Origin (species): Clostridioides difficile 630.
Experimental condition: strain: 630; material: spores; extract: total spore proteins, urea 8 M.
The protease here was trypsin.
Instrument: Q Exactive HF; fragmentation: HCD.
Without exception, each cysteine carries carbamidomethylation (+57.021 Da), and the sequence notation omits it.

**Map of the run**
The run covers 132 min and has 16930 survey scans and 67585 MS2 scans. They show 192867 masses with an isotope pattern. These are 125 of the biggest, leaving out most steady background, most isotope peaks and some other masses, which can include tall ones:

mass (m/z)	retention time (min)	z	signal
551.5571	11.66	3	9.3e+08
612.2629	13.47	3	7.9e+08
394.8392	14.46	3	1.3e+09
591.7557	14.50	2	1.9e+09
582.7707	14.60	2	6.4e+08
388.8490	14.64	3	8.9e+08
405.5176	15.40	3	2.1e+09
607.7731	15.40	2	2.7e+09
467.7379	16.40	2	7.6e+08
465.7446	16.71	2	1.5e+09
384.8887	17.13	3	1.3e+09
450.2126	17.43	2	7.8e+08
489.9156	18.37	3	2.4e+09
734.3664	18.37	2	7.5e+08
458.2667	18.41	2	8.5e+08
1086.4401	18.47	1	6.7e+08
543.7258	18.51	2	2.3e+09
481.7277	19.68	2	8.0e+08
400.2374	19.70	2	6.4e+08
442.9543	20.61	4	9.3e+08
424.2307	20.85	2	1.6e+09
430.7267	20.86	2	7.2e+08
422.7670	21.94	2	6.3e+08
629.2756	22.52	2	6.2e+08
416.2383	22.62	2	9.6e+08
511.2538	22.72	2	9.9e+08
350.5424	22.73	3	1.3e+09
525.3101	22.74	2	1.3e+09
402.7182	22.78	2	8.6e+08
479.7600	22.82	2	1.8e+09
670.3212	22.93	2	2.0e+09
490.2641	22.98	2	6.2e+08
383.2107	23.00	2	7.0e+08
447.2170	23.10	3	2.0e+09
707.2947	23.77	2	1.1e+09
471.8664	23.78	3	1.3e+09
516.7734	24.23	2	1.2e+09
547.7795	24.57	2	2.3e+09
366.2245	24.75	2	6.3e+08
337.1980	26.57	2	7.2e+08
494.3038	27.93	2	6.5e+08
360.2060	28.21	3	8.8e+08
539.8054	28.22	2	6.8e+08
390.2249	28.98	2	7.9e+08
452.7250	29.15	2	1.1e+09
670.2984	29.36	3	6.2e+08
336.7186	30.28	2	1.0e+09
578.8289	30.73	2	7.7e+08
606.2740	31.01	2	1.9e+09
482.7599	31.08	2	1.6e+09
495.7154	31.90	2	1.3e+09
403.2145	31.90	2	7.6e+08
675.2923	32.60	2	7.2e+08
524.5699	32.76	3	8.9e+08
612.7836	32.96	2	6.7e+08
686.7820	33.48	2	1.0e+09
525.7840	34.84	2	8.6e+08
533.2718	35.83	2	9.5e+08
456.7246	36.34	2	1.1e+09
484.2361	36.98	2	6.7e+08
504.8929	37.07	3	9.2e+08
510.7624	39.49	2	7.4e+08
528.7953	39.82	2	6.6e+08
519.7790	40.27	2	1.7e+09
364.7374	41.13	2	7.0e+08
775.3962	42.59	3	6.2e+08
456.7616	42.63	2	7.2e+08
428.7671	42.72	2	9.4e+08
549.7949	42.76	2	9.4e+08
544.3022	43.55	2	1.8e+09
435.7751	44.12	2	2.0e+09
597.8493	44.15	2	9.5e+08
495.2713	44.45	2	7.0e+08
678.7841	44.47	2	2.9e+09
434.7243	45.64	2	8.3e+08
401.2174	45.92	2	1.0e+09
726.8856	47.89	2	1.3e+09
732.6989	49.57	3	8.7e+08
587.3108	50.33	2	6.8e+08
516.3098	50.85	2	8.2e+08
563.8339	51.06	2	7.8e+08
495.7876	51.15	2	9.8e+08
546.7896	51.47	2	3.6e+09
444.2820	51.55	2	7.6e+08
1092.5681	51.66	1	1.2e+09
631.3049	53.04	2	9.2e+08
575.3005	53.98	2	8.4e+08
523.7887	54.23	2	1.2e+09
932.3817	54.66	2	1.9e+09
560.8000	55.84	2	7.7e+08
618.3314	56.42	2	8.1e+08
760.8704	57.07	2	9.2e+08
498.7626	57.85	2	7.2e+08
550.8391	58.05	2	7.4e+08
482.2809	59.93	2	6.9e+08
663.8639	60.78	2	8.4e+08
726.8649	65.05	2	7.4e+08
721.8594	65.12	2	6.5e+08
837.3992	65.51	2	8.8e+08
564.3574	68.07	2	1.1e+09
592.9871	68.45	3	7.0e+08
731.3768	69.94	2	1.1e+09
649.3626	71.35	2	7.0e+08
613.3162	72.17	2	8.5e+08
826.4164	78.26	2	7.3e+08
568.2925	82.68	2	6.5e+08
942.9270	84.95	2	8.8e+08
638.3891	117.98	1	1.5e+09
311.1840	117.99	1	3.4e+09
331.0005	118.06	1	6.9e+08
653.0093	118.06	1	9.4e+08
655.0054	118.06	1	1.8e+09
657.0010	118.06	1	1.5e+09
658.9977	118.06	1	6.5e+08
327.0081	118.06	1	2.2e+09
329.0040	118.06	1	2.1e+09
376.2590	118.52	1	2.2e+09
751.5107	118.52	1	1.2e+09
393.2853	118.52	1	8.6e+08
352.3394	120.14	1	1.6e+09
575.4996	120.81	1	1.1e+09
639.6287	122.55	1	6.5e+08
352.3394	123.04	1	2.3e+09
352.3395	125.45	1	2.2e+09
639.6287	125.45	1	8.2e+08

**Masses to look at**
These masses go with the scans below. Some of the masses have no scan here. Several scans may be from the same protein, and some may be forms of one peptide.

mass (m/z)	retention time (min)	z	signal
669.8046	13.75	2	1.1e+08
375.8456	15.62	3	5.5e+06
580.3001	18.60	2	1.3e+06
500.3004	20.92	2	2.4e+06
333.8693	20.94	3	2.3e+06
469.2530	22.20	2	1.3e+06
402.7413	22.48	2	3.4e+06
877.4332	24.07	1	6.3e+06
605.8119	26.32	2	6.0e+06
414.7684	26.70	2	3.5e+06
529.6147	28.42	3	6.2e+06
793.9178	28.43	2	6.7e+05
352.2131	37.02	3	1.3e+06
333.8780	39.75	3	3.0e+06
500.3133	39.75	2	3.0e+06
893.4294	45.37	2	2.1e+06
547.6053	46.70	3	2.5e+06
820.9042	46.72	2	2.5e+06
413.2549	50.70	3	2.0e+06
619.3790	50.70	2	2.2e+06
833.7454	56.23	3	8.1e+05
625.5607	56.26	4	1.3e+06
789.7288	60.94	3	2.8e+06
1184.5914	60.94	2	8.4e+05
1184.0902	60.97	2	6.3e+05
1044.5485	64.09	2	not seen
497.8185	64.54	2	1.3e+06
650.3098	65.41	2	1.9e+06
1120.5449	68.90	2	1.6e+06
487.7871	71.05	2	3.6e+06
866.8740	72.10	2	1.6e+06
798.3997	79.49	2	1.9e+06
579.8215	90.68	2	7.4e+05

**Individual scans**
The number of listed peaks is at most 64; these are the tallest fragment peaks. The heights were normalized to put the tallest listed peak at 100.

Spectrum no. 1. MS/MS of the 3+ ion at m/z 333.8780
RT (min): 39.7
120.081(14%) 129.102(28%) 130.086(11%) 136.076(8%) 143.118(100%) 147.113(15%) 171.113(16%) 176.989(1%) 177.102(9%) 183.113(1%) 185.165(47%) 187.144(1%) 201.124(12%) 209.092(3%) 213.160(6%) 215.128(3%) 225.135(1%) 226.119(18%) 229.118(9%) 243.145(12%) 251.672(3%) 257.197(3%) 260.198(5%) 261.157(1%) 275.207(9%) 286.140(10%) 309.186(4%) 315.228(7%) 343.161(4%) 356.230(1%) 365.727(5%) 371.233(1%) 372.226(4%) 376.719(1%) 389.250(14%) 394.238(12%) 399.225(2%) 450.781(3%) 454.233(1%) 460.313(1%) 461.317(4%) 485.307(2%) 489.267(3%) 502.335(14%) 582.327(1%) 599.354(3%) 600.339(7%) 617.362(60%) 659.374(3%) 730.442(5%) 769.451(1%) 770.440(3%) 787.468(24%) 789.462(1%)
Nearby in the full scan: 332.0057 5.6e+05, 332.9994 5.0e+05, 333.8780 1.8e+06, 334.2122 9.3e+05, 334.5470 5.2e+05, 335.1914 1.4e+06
Peaks accounted for: 129.10 [y1-H2O], 130.09 [y1-NH3], 143.12 [IG-CO internal], 147.11 [y1], 171.11 [IG internal], 185.17 [a2], 201.12 [ID-CO internal], 213.16 [b2], 229.12 [ID internal], 243.15 [NK internal], 251.67 [y4++], 257.20 [y2-H2O], 275.21 [y2], 286.14 [GID internal], 309.19 [y5++], 343.16 [DLN internal], 356.23 [LNK internal], 365.73 [y6++], 372.23 [y3-NH3], 389.25 [y3], 394.24 [y7++], 399.23 [IGID internal], 450.78 [y8++], 485.31 [y4-NH3], 502.34 [y4], 599.35 [y5-H2O], 600.34 [y5-NH3], 617.36 [y5], 730.44 [y6], 769.45 [y7-H2O], 770.44 [y7-NH3], 787.47 [y7]
Call: VIGIDLNKK
Probability correct: 0.99
From: S1 RNA-binding domain-containing protein (CD630_01450, Q18CN4)

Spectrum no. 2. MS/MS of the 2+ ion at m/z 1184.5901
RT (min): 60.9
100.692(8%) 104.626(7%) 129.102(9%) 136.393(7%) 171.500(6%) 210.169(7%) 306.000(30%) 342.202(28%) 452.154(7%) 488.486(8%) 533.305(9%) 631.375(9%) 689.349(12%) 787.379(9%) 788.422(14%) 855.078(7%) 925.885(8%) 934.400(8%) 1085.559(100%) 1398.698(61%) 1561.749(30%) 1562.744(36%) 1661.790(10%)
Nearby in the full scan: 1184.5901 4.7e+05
Peaks accounted for: 129.10 [y1-H2O], 342.20 [b3], 631.38 [y6], 689.35 [b6-H2O], 788.42 [b7-H2O], 1085.56 [y10], 1398.70 [y13], 1561.75 [y14], 1562.74 [y14 iso1]
Call: LLDYTTVYPTDPQNDVEGAKK isolated at M+1
Probability correct: 0.90
From: S1 RNA-binding domain-containing protein (CD630_01450, Q18CN4)

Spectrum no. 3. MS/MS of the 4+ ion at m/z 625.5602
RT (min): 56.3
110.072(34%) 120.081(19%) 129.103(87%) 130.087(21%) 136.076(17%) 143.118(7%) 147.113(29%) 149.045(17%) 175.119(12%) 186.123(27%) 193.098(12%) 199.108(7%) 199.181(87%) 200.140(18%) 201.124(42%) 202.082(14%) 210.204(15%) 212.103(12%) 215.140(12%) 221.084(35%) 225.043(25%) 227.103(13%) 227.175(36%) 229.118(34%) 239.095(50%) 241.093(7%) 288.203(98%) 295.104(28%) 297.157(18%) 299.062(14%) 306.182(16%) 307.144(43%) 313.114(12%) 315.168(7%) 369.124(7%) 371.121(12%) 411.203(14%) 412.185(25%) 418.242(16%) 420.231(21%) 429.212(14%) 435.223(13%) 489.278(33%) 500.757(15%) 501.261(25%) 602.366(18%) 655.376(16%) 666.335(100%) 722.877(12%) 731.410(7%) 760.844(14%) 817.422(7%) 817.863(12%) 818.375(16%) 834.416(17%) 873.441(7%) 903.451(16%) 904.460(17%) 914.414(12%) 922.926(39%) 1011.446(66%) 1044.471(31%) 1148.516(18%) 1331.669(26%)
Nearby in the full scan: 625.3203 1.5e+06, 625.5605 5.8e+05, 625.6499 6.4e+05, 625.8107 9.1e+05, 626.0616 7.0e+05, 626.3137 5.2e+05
Peaks accounted for: 110.07 [immonium H], 129.10 [y1-H2O], 130.09 [y1-NH3], 136.08 [immonium Y], 147.11 [y1], 199.18 [a2], 227.18 [b2], 297.16 [EGK-H2O internal], 307.14 [y2], 315.17 [EGK internal], 420.23 [y3], 429.21 [EGKN internal], 655.38 [b6], 817.86 [y14++], 914.41 [y16-NH3++], 922.93 [y16++], 1011.45 [y8], 1148.52 [y9]
Call: ILEGKNPLDNTGVHPESYDICK
Probability correct: 0.90
From: S1 RNA-binding domain-containing protein (CD630_01450, Q18CN4)

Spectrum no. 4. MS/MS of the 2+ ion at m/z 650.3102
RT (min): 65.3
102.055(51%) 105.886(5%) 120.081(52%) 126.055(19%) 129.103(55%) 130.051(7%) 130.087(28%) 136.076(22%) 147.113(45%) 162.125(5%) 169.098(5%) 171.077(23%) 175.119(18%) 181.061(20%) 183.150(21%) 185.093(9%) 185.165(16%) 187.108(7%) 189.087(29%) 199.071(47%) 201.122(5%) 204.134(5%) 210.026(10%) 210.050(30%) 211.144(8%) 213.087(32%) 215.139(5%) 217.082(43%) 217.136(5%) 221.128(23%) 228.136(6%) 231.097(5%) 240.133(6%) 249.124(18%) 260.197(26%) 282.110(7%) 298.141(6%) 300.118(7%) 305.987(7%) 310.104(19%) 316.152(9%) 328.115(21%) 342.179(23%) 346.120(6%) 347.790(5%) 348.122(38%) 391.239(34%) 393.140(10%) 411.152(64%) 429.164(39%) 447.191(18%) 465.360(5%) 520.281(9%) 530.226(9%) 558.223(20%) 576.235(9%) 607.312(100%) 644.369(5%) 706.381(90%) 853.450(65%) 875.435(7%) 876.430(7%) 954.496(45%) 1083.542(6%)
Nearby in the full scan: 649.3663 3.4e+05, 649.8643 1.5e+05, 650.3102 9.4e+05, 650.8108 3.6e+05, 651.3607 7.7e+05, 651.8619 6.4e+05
Peaks accounted for: 102.06 [a1], 120.08 [immonium F], 129.10 [y1-H2O], 130.09 [y1-NH3], 147.11 [y1], 169.10 [VS-H2O internal], 187.11 [VS internal], 189.09 [a2], 199.07 [b2-H2O], 213.09 [ET-H2O internal], 217.08 [b2], 221.13 [TF-CO internal], 231.10 [ET internal], 249.12 [TF internal], 260.20 [y2], 298.14 [VSE-H2O internal], 316.15 [VSE internal], 328.12 [b3-H2O], 348.12 [SEM internal], 391.24 [y3], 429.16 [b4-H2O], 447.19 [VSEM internal], 520.28 [y4], 576.24 [b5-H2O], 607.31 [y5], 706.38 [y6], 853.45 [y7], 954.50 [y8], 1083.54 [y9]
Call: ESETFVSEMIK
Probability correct: 0.99
From: S1 RNA-binding domain-containing protein (CD630_01450, Q18CN4)

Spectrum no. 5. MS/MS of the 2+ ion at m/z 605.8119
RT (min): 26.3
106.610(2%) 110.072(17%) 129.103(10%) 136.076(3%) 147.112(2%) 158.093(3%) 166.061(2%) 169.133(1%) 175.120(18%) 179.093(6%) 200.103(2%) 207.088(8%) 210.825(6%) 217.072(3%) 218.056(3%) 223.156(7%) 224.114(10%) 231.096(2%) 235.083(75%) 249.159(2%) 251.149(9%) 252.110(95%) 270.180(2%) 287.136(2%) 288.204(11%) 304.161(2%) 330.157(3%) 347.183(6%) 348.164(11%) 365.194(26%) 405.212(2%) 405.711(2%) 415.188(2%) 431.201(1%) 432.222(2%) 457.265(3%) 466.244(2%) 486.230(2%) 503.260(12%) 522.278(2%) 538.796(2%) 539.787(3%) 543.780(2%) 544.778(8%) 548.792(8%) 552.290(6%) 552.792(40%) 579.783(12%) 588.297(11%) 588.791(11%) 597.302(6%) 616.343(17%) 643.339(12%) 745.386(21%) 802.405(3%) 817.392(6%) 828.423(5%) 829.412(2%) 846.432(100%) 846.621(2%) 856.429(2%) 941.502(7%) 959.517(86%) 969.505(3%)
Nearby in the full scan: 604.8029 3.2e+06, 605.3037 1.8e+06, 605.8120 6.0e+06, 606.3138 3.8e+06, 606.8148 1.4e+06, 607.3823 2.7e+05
Peaks accounted for: 110.07 [immonium H], 158.09 [y1-NH3], 175.12 [y1], 200.10 [AQ internal], 223.16 [HL-CO internal], 224.11 [a2], 231.10 [TE internal], 235.08 [b2-NH3], 251.15 [HL internal], 252.11 [b2], 287.14 [y2-NH3], 304.16 [y2], 347.18 [b3-H2O], 348.16 [b3-NH3], 365.19 [b3], 432.22 [y3], 457.27 [LTEI internal], 466.24 [b4], 486.23 [y4-NH3], 503.26 [y4], 539.79 [y9-H2O++], 548.79 [y9++], 597.30 [p-NH3++], 616.34 [y5], 745.39 [y6], 828.42 [y7-H2O], 829.41 [y7-NH3], 846.43 [y7], 941.50 [y8-H2O], 959.52 [y8]
Call: NHLTEIAQER
Probability correct: 0.99
From: S1 RNA-binding domain-containing protein (CD630_01450, Q18CN4)

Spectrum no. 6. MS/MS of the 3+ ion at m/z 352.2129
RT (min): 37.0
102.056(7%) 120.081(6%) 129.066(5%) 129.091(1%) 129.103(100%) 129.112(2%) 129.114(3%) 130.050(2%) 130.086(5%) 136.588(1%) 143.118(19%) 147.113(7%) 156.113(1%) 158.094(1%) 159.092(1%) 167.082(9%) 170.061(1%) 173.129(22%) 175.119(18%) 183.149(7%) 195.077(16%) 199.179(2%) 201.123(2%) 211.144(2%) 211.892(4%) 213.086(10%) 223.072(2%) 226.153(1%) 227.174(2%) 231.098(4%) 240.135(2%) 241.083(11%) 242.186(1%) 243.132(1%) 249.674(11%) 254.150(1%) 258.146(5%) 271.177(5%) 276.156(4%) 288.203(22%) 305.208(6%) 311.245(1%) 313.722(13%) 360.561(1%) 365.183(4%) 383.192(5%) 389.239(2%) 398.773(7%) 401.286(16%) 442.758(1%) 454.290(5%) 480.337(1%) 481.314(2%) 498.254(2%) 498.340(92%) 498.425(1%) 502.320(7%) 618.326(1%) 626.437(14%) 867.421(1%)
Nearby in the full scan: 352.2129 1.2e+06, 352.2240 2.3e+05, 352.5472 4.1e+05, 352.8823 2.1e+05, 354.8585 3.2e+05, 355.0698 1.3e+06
Peaks accounted for: 102.06 [a1], 129.11 [immonium R], 158.09 [y1-NH3], 175.12 [y1], 183.15 [PI-CO internal], 199.18 [IL-CO internal], 211.14 [PI internal], 226.15 [KP internal], 227.17 [IL internal], 231.10 [a2], 241.08 [b2-H2O], 242.19 [IK internal], 249.67 [y4++], 271.18 [y2-NH3], 288.20 [y2], 305.21 [y5-NH3++], 313.72 [y5++], 398.77 [y7++], 401.29 [y3], 454.29 [y8-H2O++], 481.31 [y4-NH3], 498.34 [y4], 626.44 [y5]
Call: EEGIKPILR
Probability correct: 0.99
From: S1 RNA-binding domain-containing protein (CD630_01450, Q18CN4)

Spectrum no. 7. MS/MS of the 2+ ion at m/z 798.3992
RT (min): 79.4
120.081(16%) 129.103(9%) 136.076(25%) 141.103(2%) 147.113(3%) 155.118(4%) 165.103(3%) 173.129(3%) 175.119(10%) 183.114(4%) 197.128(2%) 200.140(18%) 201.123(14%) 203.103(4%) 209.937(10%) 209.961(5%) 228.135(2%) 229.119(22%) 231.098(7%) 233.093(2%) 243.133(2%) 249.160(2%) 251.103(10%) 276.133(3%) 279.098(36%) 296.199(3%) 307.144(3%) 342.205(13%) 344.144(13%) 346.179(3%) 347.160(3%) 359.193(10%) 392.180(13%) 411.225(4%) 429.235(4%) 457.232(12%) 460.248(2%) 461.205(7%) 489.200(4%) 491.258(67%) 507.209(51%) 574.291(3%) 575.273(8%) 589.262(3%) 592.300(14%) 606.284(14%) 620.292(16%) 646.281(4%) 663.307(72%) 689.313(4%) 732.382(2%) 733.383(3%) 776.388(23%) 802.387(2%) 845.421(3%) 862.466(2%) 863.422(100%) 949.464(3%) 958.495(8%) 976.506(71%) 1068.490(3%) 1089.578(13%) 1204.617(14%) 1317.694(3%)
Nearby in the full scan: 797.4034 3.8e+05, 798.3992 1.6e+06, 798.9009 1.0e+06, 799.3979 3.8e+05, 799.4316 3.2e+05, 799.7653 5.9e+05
Peaks accounted for: 136.08 [immonium Y], 173.13 [IS-CO internal], 175.12 [y1], 183.11 [IS-H2O internal], 201.12 [IS internal], 229.12 [DI internal], 251.10 [a2], 279.10 [b2], 342.21 [IDI internal], 344.14 [DID internal], 392.18 [b3], 429.24 [DIIS internal], 457.23 [DIDI internal], 489.20 [b4-H2O], 491.26 [y5], 507.21 [b4], 589.26 [y6-NH3], 592.30 [a5], 606.28 [y6], 620.29 [b5], 646.28 [y7-NH3], 663.31 [y7], 733.38 [b6], 776.39 [y8], 863.42 [y9], 958.50 [y10-H2O], 976.51 [y10], 1204.62 [y12], 1317.69 [y13]
Call: YDIDIISIGN[+0.9840]GTASR
Probability correct: 0.99
From: S1 RNA-binding domain-containing protein (CD630_01450, Q18CN4)

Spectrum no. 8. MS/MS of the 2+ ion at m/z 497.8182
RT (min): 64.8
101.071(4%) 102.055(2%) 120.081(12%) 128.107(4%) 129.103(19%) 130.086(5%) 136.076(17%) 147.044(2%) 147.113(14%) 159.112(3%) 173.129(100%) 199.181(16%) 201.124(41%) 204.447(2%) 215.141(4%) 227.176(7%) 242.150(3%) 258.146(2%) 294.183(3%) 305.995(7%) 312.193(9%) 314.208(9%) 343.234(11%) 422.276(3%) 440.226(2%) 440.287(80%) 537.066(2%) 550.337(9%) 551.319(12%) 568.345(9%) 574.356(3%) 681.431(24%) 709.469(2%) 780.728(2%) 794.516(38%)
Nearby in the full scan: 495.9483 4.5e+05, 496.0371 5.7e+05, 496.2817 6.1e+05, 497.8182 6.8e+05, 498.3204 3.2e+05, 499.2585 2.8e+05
Peaks accounted for: 101.07 [immonium Q], 129.10 [y1-H2O], 130.09 [y1-NH3], 147.11 [y1], 173.13 [a2], 199.18 [LL-CO internal], 201.12 [b2], 227.18 [LL internal], 242.15 [LQ internal], 294.18 [PPV internal], 314.21 [b3], 343.23 [y3], 422.28 [y4-H2O], 440.29 [y4], 551.32 [y5-NH3], 568.35 [y5], 681.43 [y6], 794.52 [y7]
Call: SLLLQPPVK
Probability correct: 0.99
From: S1 RNA-binding domain-containing protein (CD630_01450, Q18CN4)

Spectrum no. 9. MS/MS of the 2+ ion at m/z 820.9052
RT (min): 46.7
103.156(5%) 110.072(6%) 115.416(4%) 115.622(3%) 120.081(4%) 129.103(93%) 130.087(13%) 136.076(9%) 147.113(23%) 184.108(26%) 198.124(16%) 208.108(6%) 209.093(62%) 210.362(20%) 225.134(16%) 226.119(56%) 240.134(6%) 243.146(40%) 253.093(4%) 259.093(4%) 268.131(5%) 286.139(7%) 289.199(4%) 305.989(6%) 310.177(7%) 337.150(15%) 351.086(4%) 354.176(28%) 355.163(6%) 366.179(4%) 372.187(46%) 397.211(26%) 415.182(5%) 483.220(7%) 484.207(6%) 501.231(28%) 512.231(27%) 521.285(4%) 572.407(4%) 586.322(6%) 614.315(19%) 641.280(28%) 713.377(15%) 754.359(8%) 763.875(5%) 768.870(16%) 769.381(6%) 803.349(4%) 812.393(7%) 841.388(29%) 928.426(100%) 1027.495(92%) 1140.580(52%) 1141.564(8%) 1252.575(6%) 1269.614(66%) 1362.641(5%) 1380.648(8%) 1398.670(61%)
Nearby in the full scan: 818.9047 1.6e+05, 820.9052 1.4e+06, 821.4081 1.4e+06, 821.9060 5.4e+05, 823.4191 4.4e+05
Peaks accounted for: 129.10 [y1-H2O], 130.09 [y1-NH3], 136.08 [immonium Y], 147.11 [y1], 225.13 [b2-H2O], 226.12 [b2-NH3], 243.15 [b2], 259.09 [EE internal], 310.18 [y2], 354.18 [b3-H2O], 355.16 [b3-NH3], 372.19 [b3], 397.21 [y3], 483.22 [b4-H2O], 484.21 [b4-NH3], 501.23 [b4], 512.23 [y4], 586.32 [a5], 614.32 [b5], 641.28 [y5], 713.38 [b6], 754.36 [y6], 763.88 [y13++], 812.39 [p-NH3++], 841.39 [y7], 928.43 [y8], 1027.50 [y9], 1140.58 [y10], 1269.61 [y11], 1380.65 [y12-H2O], 1398.67 [y12]
Call: NKEEIVSSIEDSYK
Probability correct: 0.99
From: S1 RNA-binding domain-containing protein (CD630_01450, Q18CN4)

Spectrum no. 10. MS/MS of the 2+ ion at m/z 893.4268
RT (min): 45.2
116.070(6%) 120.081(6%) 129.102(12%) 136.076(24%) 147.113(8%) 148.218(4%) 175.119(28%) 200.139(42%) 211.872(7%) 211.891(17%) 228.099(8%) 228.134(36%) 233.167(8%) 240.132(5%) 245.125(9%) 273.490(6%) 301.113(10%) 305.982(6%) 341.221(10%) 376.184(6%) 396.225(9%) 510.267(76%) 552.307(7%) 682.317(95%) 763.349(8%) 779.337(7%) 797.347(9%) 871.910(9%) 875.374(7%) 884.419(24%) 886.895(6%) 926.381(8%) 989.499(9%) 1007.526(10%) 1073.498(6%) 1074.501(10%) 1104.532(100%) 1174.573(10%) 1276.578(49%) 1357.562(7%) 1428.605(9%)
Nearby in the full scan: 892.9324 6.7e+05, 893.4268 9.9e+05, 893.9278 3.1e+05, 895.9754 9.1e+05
Peaks accounted for: 120.08 [immonium F], 136.08 [immonium Y], 175.12 [y1], 200.14 [a2], 228.13 [b2], 245.13 [y2-NH3], 341.22 [b3], 510.27 [y4], 682.32 [y6], 779.34 [y7-H2O], 797.35 [y7], 884.42 [p-H2O++], 926.38 [y8], 989.50 [b8], 1104.53 [b9], 1276.58 [b11], 1357.56 [y11-NH3], 1428.61 [y12-NH3]
Call: NIIAYREEN[+0.9840]GDFTSR
Probability correct: 0.99
From: S1 RNA-binding domain-containing protein (CD630_01450, Q18CN4)

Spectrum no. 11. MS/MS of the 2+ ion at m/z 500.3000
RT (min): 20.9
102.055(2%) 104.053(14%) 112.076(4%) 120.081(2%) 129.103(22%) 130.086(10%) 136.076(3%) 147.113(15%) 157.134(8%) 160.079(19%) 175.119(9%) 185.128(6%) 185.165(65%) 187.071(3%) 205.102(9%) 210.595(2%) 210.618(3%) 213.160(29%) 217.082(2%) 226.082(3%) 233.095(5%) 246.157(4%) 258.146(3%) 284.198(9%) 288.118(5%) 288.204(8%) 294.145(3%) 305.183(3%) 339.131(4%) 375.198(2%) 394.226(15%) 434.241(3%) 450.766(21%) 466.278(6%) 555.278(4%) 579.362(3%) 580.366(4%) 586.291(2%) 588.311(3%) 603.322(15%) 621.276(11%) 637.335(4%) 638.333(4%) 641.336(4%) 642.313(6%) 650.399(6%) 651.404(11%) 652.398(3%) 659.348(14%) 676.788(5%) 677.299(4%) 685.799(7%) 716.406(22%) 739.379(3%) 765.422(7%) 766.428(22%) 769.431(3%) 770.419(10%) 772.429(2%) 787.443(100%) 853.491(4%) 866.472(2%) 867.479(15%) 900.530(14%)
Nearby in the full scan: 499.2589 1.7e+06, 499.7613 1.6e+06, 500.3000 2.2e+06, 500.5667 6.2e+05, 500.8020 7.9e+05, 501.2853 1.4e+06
Peaks accounted for: 102.06 [immonium E], 129.10 [y1-H2O], 130.09 [y1-NH3], 147.11 [y1], 157.13 [LA-CO internal], 185.13 [LA internal], 185.17 [a2], 187.07 [GE internal], 213.16 [b2], 258.15 [y2-H2O], 284.20 [b3], 394.23 [y7++], 450.77 [y8++], 586.29 [y5-NH3], 603.32 [y5], 650.40 [b6-NH3], 716.41 [y6], 769.43 [y7-H2O], 770.42 [y7-NH3], 787.44 [y7], 853.49 [b8], 900.53 [y8]
Call: VLAINRGEK
Probability correct: 0.99
From: S1 RNA-binding domain-containing protein (CD630_01450, Q18CN4)
Another precursor seems to contribute: MTDAIYRK (2+), giving 233.10 [b2], 466.28 [y3], 579.36 [y4], 765.42 [y6], 866.47 [y7]

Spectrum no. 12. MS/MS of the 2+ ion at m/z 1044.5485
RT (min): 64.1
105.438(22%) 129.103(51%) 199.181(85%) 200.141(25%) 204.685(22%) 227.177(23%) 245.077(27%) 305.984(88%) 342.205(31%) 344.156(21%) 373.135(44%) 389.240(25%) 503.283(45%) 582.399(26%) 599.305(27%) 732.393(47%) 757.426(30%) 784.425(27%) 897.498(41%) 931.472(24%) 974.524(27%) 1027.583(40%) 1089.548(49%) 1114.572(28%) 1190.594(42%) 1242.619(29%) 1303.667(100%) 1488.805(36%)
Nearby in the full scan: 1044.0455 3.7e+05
Peaks accounted for: 129.10 [y1-H2O], 199.18 [a2], 227.18 [b2], 245.08 [DE internal], 342.21 [b3], 344.16 [TQN internal], 373.14 [DEQ internal], 389.24 [y3], 503.28 [y4], 599.31 [b5], 732.39 [y6], 784.43 [b7], 897.50 [b8], 974.52 [y8], 1089.55 [y9], 1190.59 [y10], 1242.62 [b11], 1303.67 [y11], 1488.81 [y13]
Call: LIDEQGKLTDEITQNIEK isolated at M+1
Probability correct: 0.99
From: S1 RNA-binding domain-containing protein (CD630_01450, Q18CN4)

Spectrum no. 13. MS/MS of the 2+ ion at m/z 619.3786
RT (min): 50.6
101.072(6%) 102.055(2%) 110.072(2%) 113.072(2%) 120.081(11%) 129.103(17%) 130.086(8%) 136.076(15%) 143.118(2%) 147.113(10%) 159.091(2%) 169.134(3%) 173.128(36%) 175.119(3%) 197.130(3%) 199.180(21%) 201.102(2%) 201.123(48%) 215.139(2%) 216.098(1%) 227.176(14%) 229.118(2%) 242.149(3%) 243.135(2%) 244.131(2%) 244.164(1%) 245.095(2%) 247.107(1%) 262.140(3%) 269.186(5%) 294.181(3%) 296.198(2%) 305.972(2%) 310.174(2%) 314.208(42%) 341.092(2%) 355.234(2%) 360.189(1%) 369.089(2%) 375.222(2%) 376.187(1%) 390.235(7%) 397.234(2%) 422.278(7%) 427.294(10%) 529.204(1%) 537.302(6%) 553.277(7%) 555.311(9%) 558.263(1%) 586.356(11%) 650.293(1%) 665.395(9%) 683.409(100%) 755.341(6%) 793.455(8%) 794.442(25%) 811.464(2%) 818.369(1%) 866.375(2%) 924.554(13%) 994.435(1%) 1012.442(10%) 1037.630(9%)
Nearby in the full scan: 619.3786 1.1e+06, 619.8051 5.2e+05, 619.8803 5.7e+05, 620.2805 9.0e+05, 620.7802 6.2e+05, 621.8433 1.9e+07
Against scan 8, this peptide measures about 243.12 Da heavier. Recurring here: scan 8's b2, b3 and y1. Moved by the same mass: that scan's y3 to 586.36 (y5 here), y4 to 683.41 (y6 here), y5 to 811.46 (y7 here), y6 to 924.55 (y8 here), y7 to 1037.63 (y9 here).
Peaks accounted for: 101.07 [immonium Q], 129.10 [y1-H2O], 130.09 [y1-NH3], 147.11 [y1], 169.13 [PV-CO internal], 173.13 [a2], 197.13 [PV internal], 199.18 [LL-CO internal], 201.12 [b2], 227.18 [LL internal], 242.15 [LQ internal], 244.13 [y2-H2O], 262.14 [y2], 294.18 [PPV internal], 296.20 [b3-H2O], 314.21 [b3], 355.23 [LLQ internal], 390.24 [y3], 397.23 [y7-H2O++], 422.28 [PPVK internal], 427.29 [b4], 537.30 [PPVKD internal], 586.36 [y5], 665.40 [y6-H2O], 683.41 [y6], 793.46 [y7-H2O], 794.44 [y7-NH3], 811.46 [y7], 924.55 [y8], 1037.63 [y9]
Call: SLLLQPPVKDK
Probability correct: 0.99
From: S1 RNA-binding domain-containing protein (CD630_01450, Q18CN4)

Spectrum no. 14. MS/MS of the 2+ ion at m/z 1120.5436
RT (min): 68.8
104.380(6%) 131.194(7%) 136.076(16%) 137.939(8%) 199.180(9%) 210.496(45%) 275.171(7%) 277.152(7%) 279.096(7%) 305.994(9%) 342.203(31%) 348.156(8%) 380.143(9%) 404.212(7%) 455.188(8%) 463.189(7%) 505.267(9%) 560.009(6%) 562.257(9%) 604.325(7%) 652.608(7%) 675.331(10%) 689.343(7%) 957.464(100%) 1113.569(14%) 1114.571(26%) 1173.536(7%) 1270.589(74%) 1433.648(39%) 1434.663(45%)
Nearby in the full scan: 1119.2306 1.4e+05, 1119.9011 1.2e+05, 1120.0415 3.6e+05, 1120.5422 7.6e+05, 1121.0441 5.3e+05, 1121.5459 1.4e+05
Peaks accounted for: 136.08 [immonium Y], 199.18 [a2], 275.17 [y3], 279.10 [DY internal], 342.20 [b3], 380.14 [DYT internal], 404.21 [y4], 455.19 [DPQN internal], 505.27 [b4], 689.34 [b6-H2O], 957.46 [y9], 1173.54 [y11], 1270.59 [y12], 1433.65 [y13], 1434.66 [y13 iso1]
Call: LLDYTTVYPTDPQNDVEGAK isolated at M+1
Probability correct: 0.90
From: S1 RNA-binding domain-containing protein (CD630_01450, Q18CN4)

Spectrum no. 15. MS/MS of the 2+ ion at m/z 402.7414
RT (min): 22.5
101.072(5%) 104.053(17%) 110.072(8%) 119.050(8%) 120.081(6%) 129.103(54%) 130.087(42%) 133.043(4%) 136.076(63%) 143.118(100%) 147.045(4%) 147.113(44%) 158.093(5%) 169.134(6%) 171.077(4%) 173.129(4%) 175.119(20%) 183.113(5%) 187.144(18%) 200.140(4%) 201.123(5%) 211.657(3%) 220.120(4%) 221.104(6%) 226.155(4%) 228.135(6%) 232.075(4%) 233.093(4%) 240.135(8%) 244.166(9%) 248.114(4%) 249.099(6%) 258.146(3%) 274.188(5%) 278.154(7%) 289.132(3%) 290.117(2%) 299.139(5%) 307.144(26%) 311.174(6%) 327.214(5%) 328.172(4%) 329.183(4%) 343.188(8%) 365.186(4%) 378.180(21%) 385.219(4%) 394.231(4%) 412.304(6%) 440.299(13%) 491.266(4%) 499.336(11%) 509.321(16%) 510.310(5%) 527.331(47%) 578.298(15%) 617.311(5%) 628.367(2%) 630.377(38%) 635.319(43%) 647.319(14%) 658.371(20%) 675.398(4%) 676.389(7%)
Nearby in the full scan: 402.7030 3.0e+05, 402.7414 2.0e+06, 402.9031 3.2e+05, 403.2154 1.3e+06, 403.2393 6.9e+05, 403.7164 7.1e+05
Peaks accounted for: 104.05 [immonium M], 129.10 [y1-H2O], 130.09 [y1-NH3], 147.11 [y1], 278.15 [y2], 327.21 [b3], 365.19 [y3], 394.23 [p-NH3++], 412.30 [a4], 440.30 [b4], 499.34 [a5], 509.32 [b5-H2O], 527.33 [b5], 630.38 [a6], 658.37 [b6]
Call: RVALSMK
Probability correct: 0.95
From: S1 RNA-binding domain-containing protein (CD630_01450, Q18CN4)

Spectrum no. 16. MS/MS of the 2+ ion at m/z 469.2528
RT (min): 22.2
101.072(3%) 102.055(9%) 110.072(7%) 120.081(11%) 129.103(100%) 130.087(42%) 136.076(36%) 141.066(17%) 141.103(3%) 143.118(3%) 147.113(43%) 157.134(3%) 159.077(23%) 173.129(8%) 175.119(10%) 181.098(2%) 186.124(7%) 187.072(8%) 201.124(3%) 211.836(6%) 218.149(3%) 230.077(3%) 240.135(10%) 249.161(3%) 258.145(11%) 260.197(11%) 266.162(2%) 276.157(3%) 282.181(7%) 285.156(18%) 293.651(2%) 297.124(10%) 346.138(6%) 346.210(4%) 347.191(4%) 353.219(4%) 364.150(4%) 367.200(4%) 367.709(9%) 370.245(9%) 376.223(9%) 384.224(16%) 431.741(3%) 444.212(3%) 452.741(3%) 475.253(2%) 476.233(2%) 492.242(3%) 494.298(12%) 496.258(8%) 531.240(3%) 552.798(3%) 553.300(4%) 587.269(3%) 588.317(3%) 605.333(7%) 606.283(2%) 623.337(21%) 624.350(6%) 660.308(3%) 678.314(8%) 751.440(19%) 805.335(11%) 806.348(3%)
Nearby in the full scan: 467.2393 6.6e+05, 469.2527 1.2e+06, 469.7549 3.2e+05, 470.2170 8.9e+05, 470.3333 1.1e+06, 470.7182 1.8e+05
Peaks accounted for: 102.06 [immonium E], 120.08 [immonium F], 129.10 [y1-H2O], 130.09 [y1-NH3], 147.11 [y1], 159.08 [a2], 187.07 [b2], 260.20 [y2], 346.14 [ESF-H2O internal], 364.15 [ESF internal], 367.71 [y6-NH3++], 376.22 [y6++], 431.74 [y7-H2O++], 444.21 [b4], 492.24 [KESF internal], 494.30 [y4], 531.24 [b5], 605.33 [y5-H2O], 623.34 [y5], 660.31 [b6-H2O], 678.31 [b6], 751.44 [y6]
Call: GEKESFLK
Probability correct: 0.99
From: S1 RNA-binding domain-containing protein (CD630_01450, Q18CN4)

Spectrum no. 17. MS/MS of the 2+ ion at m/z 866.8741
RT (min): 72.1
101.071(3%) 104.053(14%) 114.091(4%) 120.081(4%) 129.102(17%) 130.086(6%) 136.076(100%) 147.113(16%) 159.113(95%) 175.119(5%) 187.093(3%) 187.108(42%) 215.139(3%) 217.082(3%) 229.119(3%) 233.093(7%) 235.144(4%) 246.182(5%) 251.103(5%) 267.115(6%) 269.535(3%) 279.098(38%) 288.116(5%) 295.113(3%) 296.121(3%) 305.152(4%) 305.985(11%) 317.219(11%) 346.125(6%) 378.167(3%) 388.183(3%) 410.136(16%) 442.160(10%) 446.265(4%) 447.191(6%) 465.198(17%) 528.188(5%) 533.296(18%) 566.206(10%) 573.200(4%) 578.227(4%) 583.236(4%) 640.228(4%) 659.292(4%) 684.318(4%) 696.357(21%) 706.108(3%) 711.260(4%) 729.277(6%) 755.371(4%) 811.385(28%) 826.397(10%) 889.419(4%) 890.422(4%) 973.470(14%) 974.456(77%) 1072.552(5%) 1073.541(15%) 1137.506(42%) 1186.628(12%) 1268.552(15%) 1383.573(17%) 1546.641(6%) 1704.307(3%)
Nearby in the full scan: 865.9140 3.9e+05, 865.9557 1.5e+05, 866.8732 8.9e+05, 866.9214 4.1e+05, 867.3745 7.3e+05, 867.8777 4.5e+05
Peaks accounted for: 104.05 [immonium M], 129.10 [y1-H2O], 130.09 [y1-NH3], 136.08 [immonium Y], 147.11 [y1], 159.11 [a2], 187.11 [b2], 217.08 [SE internal], 233.09 [YS-H2O internal], 246.18 [y2], 251.10 [YS internal], 267.12 [MY-CO internal], 279.10 [YD internal], 295.11 [MY internal], 317.22 [y3], 378.17 [VYD internal], 410.14 [YDM internal], 442.16 [YYD internal], 446.27 [y4], 447.19 [b4-H2O], 465.20 [b4], 533.30 [y5], 573.20 [YDMY internal], 578.23 [b5-H2O], 696.36 [y6], 811.39 [y7], 974.46 [y8], 1137.51 [y9], 1268.55 [y10], 1383.57 [y11], 1546.64 [y12]
Call: SVYDMYYDYSEAVK
Probability correct: 0.99
From: S1 RNA-binding domain-containing protein (CD630_01450, Q18CN4)

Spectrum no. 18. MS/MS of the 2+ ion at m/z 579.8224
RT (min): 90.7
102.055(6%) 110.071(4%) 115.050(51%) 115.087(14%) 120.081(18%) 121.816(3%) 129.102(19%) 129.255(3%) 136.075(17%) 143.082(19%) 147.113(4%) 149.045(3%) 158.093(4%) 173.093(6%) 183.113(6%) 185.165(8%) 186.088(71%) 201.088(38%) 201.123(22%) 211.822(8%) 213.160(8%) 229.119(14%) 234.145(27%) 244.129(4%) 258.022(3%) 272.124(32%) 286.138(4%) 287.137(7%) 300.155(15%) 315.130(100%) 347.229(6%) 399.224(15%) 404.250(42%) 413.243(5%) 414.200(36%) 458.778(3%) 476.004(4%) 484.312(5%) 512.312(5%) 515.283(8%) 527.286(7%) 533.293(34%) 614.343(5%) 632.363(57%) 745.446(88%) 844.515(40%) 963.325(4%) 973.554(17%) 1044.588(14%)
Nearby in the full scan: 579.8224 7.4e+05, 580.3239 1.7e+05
Peaks accounted for: 102.06 [immonium E], 129.10 [y1-H2O], 147.11 [y1], 300.16 [IGE internal], 413.24 [IGEI internal], 414.20 [b4], 527.29 [b5], 632.36 [y5], 745.45 [y6], 1044.59 [y9]
Call: NIGEIDEKIK
Probability correct: 0.35
Runners-up: something unlisted - 0.65
From: S1 RNA-binding domain-containing protein (CD630_01450, Q18CN4), if the peptide is right

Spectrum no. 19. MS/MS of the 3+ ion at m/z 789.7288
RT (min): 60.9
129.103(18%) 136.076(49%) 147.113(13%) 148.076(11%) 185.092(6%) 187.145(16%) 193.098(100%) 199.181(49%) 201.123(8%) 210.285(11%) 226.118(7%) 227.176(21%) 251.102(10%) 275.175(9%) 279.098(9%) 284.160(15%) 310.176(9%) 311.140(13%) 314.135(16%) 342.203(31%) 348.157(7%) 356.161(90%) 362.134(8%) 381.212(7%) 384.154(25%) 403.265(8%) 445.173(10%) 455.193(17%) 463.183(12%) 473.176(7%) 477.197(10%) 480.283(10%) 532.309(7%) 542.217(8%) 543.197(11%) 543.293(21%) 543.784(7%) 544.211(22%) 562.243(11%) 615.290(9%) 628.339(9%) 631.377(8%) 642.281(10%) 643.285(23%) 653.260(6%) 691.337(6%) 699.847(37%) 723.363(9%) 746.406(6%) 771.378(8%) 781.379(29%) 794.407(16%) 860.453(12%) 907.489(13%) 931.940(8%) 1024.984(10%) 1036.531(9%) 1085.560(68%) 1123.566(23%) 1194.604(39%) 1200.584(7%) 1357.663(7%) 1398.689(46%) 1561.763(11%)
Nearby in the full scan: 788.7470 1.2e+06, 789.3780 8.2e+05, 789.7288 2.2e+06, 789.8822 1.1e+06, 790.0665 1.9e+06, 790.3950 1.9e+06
Peaks accounted for: 129.10 [y1-H2O], 136.08 [immonium Y], 147.11 [y1], 199.18 [a2], 227.18 [b2], 314.14 [PTD internal], 342.20 [b3], 403.27 [y4], 477.20 [YPTD internal], 532.31 [y5], 631.38 [y6], 691.34 [y13-NH3++], 699.85 [y13++], 746.41 [y7], 781.38 [y14++], 860.45 [y8], 1085.56 [y10], 1200.58 [y11], 1398.69 [y13], 1561.76 [y14]
Call: LLDYTTVYPTDPQNDVEGAKK
Probability correct: 0.99
From: S1 RNA-binding domain-containing protein (CD630_01450, Q18CN4)

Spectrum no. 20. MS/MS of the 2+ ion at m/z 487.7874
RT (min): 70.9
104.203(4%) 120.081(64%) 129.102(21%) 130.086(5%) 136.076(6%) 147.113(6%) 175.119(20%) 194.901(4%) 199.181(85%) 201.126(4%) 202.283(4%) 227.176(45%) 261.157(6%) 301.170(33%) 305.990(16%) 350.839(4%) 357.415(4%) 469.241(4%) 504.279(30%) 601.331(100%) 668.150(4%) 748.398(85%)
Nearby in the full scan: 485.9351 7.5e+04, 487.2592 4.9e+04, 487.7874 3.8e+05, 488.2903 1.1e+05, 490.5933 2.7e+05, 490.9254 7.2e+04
Peaks accounted for: 120.08 [immonium F], 175.12 [y1], 199.18 [a2], 227.18 [b2], 301.17 [y5++], 504.28 [y4], 601.33 [y5], 748.40 [y6]
Call: LIFPSIER
Probability correct: 0.95
From: S1 RNA-binding domain-containing protein (CD630_01450, Q18CN4)

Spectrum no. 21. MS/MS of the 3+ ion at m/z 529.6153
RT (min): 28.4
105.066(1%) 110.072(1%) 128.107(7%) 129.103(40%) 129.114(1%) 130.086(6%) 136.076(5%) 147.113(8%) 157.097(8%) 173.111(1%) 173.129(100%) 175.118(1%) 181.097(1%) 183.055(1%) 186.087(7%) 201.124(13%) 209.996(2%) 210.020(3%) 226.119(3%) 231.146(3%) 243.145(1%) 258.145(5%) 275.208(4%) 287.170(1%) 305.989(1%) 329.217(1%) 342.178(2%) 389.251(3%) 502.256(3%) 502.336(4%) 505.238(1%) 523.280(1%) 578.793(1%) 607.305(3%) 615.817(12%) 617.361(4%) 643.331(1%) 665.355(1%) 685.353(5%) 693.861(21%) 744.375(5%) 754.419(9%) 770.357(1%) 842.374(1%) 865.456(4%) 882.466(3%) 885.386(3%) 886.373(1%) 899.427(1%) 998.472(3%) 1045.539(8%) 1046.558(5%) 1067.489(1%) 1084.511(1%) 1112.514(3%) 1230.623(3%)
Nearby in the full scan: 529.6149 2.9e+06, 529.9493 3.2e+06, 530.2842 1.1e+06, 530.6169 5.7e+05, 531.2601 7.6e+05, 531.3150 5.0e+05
Peaks accounted for: 110.07 [immonium H], 129.10 [y1-H2O], 130.09 [y1-NH3], 136.08 [immonium Y], 147.11 [y1], 157.10 [GV internal], 173.13 [a2], 186.09 [GQ internal], 201.12 [b2], 243.15 [NK internal], 258.15 [b3], 275.21 [y2], 342.18 [GVGQ internal], 389.25 [y3], 502.34 [y4], 523.28 [y8++], 578.79 [y9-NH3++], 607.31 [y10-NH3++], 615.82 [y10++], 617.36 [y5], 665.36 [y11++], 685.35 [y12-NH3++], 693.86 [y12++], 754.42 [y6], 865.46 [y7-NH3], 1045.54 [y8], 1067.49 [b10-H2O], 1230.62 [y10]
Call: SIGVGQYQHDLNKK
Probability correct: 0.99
From: S1 RNA-binding domain-containing protein (CD630_01450, Q18CN4)

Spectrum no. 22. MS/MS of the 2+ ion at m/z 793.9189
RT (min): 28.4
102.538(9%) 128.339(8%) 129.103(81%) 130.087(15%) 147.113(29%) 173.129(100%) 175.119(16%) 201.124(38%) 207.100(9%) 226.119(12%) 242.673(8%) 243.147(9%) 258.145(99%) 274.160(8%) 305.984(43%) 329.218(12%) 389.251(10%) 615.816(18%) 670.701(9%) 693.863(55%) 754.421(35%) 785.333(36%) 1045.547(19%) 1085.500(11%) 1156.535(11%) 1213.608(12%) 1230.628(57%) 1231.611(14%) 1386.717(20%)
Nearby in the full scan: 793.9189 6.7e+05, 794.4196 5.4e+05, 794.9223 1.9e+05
The same neutral mass as scan 21, in a different charge state and at about the same time. Recurring here: that scan's b3, y1, y3, y6, y8, y10, y10++ and y12++.
Peaks accounted for: 129.10 [y1-H2O], 130.09 [y1-NH3], 147.11 [y1], 173.13 [a2], 201.12 [b2], 243.15 [NK internal], 258.15 [b3], 389.25 [y3], 615.82 [y10++], 693.86 [y12++], 754.42 [y6], 1045.55 [y8], 1085.50 [b10], 1213.61 [y10-NH3], 1230.63 [y10], 1386.72 [y12]
Call: SIGVGQYQHDLNKK
Probability correct: 0.99
From: S1 RNA-binding domain-containing protein (CD630_01450, Q18CN4)

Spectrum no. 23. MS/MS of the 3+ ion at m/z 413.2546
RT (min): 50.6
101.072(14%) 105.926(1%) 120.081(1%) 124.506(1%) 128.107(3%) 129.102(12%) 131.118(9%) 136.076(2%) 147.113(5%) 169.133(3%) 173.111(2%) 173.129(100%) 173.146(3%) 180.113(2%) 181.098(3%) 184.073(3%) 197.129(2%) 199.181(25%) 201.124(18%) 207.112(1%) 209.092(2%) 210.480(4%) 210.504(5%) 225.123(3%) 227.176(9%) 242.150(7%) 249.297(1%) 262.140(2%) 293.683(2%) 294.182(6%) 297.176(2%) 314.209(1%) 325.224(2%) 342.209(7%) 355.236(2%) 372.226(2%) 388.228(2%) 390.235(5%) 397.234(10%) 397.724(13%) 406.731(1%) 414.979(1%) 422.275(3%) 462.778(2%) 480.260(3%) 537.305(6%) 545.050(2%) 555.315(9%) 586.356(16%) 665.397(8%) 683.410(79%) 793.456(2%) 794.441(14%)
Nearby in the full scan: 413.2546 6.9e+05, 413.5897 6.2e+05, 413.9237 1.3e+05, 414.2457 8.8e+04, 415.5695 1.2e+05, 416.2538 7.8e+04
The same neutral mass as scan 13, at another charge and at about the same time. The peaks in common include that scan's b2, b3, y1, y2, y3, y5 and y6.
Peaks accounted for: 101.07 [immonium Q], 129.10 [y1-H2O], 147.11 [y1], 169.13 [PV-CO internal], 173.13 [a2], 197.13 [PV internal], 199.18 [LL-CO internal], 201.12 [b2], 227.18 [LL internal], 242.15 [LQ internal], 262.14 [y2], 293.68 [y5++], 294.18 [PPV internal], 314.21 [b3], 325.22 [PVK internal], 342.21 [y6++], 355.24 [LLQ internal], 372.23 [y3-H2O], 390.24 [y3], 397.23 [y7-H2O++], 397.72 [y7-NH3++], 422.28 [PPVK internal], 462.78 [y8++], 537.31 [PPVKD internal], 586.36 [y5], 665.40 [y6-H2O], 683.41 [y6], 793.46 [y7-H2O], 794.44 [y7-NH3]
Call: SLLLQPPVKDK
Probability correct: 0.99
From: S1 RNA-binding domain-containing protein (CD630_01450, Q18CN4)

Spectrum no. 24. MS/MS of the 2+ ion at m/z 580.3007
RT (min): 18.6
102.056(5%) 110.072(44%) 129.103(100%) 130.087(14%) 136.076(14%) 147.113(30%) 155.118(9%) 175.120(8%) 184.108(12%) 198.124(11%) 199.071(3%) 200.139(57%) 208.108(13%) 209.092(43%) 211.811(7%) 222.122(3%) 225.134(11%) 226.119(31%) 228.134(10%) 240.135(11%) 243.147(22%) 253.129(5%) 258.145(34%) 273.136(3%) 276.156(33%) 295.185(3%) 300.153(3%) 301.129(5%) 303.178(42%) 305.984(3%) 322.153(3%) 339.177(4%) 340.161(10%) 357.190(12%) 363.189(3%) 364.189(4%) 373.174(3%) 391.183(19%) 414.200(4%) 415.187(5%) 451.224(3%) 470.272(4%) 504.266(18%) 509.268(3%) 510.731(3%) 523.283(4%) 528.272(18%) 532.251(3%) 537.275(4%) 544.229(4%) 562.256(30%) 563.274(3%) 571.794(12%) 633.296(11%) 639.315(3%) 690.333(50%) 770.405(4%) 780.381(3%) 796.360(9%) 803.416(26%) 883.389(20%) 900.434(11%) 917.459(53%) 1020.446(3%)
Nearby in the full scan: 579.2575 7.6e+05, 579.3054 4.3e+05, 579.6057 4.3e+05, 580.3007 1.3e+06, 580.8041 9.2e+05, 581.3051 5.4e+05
Peaks accounted for: 102.06 [immonium E], 129.10 [y1-H2O], 130.09 [y1-NH3], 147.11 [y1], 200.14 [NI-CO internal], 225.13 [b2-H2O], 226.12 [b2-NH3], 228.13 [NI internal], 243.15 [b2], 258.15 [y2-H2O], 276.16 [y2], 339.18 [b3-H2O], 340.16 [b3-NH3], 357.19 [b3], 373.17 [y3-H2O], 391.18 [y3], 414.20 [NIGE internal], 415.19 [GEID internal], 470.27 [b4], 504.27 [y4], 523.28 [y9++], 571.79 [p-NH3++], 639.32 [b6-NH3], 690.33 [y6], 803.42 [y7], 900.43 [y8-NH3], 917.46 [y8]
Call: NKNIGEIDEK
Probability correct: 0.99
From: S1 RNA-binding domain-containing protein (CD630_01450, Q18CN4)

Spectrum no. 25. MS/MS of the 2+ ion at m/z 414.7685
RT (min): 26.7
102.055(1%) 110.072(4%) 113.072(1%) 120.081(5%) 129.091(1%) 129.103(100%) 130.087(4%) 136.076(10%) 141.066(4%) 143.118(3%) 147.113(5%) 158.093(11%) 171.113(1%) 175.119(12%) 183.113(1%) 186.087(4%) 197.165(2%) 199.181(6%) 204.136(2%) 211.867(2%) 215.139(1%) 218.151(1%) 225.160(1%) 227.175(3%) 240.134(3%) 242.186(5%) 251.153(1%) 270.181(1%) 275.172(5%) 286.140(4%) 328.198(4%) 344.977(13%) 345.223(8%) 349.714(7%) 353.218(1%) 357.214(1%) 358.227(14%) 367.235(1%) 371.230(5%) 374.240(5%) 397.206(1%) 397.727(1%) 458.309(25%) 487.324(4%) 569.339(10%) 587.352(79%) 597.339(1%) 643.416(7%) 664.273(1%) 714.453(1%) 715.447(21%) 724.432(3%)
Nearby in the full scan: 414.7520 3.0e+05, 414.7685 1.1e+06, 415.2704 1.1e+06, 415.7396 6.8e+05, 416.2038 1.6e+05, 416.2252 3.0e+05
Peaks accounted for: 102.06 [immonium E], 143.12 [IG-CO internal], 158.09 [y1-NH3], 171.11 [IG internal], 175.12 [y1], 225.16 [b2-NH3], 242.19 [b2], 328.20 [y3-NH3], 345.22 [y3], 349.71 [y6-NH3++], 353.22 [b3-H2O], 358.23 [y6++], 371.23 [b3], 458.31 [y4], 569.34 [y5-H2O], 587.35 [y5], 715.45 [y6]
Call: IKEIGLR
Probability correct: 0.98
From: S1 RNA-binding domain-containing protein (CD630_01450, Q18CN4)
Another precursor seems to contribute: NAGVIVGAK (2+), giving 147.11 [y1], 186.09 [b2], 218.15 [y2], 275.17 [y3], 374.24 [y4], 487.32 [y5], 643.42 [y7], 714.45 [y8]

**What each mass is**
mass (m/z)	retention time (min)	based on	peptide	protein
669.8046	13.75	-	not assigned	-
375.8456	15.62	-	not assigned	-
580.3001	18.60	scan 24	NKNIGEIDEK	S1 RNA-binding domain-containing protein (Q18CN4)
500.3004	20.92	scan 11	VLAINRGEK	S1 RNA-binding domain-containing protein (Q18CN4)
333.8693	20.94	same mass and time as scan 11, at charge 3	VLAINRGEK	S1 RNA-binding domain-containing protein (Q18CN4)
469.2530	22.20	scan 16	GEKESFLK	S1 RNA-binding domain-containing protein (Q18CN4)
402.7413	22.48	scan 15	RVALSMK	S1 RNA-binding domain-containing protein (Q18CN4)
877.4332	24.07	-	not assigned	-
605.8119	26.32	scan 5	NHLTEIAQER	S1 RNA-binding domain-containing protein (Q18CN4)
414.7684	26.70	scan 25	IKEIGLR	S1 RNA-binding domain-containing protein (Q18CN4)
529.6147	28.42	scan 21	SIGVGQYQHDLNKK	S1 RNA-binding domain-containing protein (Q18CN4)
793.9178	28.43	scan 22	SIGVGQYQHDLNKK	S1 RNA-binding domain-containing protein (Q18CN4)
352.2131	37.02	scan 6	EEGIKPILR	S1 RNA-binding domain-containing protein (Q18CN4)
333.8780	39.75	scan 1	VIGIDLNKK	S1 RNA-binding domain-containing protein (Q18CN4)
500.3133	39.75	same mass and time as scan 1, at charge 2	VIGIDLNKK	S1 RNA-binding domain-containing protein (Q18CN4)
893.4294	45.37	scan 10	NIIAYREEN[+0.9840]GDFTSR	S1 RNA-binding domain-containing protein (Q18CN4)
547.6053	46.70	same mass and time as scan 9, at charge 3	NKEEIVSSIEDSYK	S1 RNA-binding domain-containing protein (Q18CN4)
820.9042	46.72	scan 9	NKEEIVSSIEDSYK	S1 RNA-binding domain-containing protein (Q18CN4)
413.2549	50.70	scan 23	SLLLQPPVKDK	S1 RNA-binding domain-containing protein (Q18CN4)
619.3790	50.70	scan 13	SLLLQPPVKDK	S1 RNA-binding domain-containing protein (Q18CN4)
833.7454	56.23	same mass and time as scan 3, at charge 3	ILEGKNPLDNTGVHPESYDICK	S1 RNA-binding domain-containing protein (Q18CN4)
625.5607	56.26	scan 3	ILEGKNPLDNTGVHPESYDICK	S1 RNA-binding domain-containing protein (Q18CN4)
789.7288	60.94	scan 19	LLDYTTVYPTDPQNDVEGAKK	S1 RNA-binding domain-containing protein (Q18CN4)
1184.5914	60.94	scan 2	LLDYTTVYPTDPQNDVEGAKK isolated at M+1	S1 RNA-binding domain-containing protein (Q18CN4)
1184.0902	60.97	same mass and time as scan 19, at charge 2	LLDYTTVYPTDPQNDVEGAKK	S1 RNA-binding domain-containing protein (Q18CN4)
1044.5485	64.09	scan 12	LIDEQGKLTDEITQNIEK isolated at M+1	S1 RNA-binding domain-containing protein (Q18CN4)
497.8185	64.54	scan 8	SLLLQPPVK	S1 RNA-binding domain-containing protein (Q18CN4)
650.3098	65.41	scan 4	ESETFVSEMIK	S1 RNA-binding domain-containing protein (Q18CN4)
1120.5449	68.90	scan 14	LLDYTTVYPTDPQNDVEGAK isolated at M+1	S1 RNA-binding domain-containing protein (Q18CN4)
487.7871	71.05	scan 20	LIFPSIER	S1 RNA-binding domain-containing protein (Q18CN4)
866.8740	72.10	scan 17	SVYDMYYDYSEAVK	S1 RNA-binding domain-containing protein (Q18CN4)
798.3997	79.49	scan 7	YDIDIISIGN[+0.9840]GTASR	S1 RNA-binding domain-containing protein (Q18CN4)
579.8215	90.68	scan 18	NIGEIDEKIK (only a guess)	S1 RNA-binding domain-containing protein (Q18CN4), if the peptide is right

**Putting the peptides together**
- Scans 1, 2, 3, 4, 5, 6, 7, 8, 9, 10, 11, 12, 13, 14, 15, 16, 17, 19, 20, 21, 22, 23, 24 and 25: 21 peptides of S1 RNA-binding domain-containing protein (CD630_01450, Q18CN4). These scans cover residues 73-90, 197-210, 217-230, 256-269, 271-278, 282-291, 302-312, 336-356, 365-390, 450-463, 505-519, 542-563, 578-594, 623-631 and 697-712 of its 713 residues. Scan 18 may belong here too.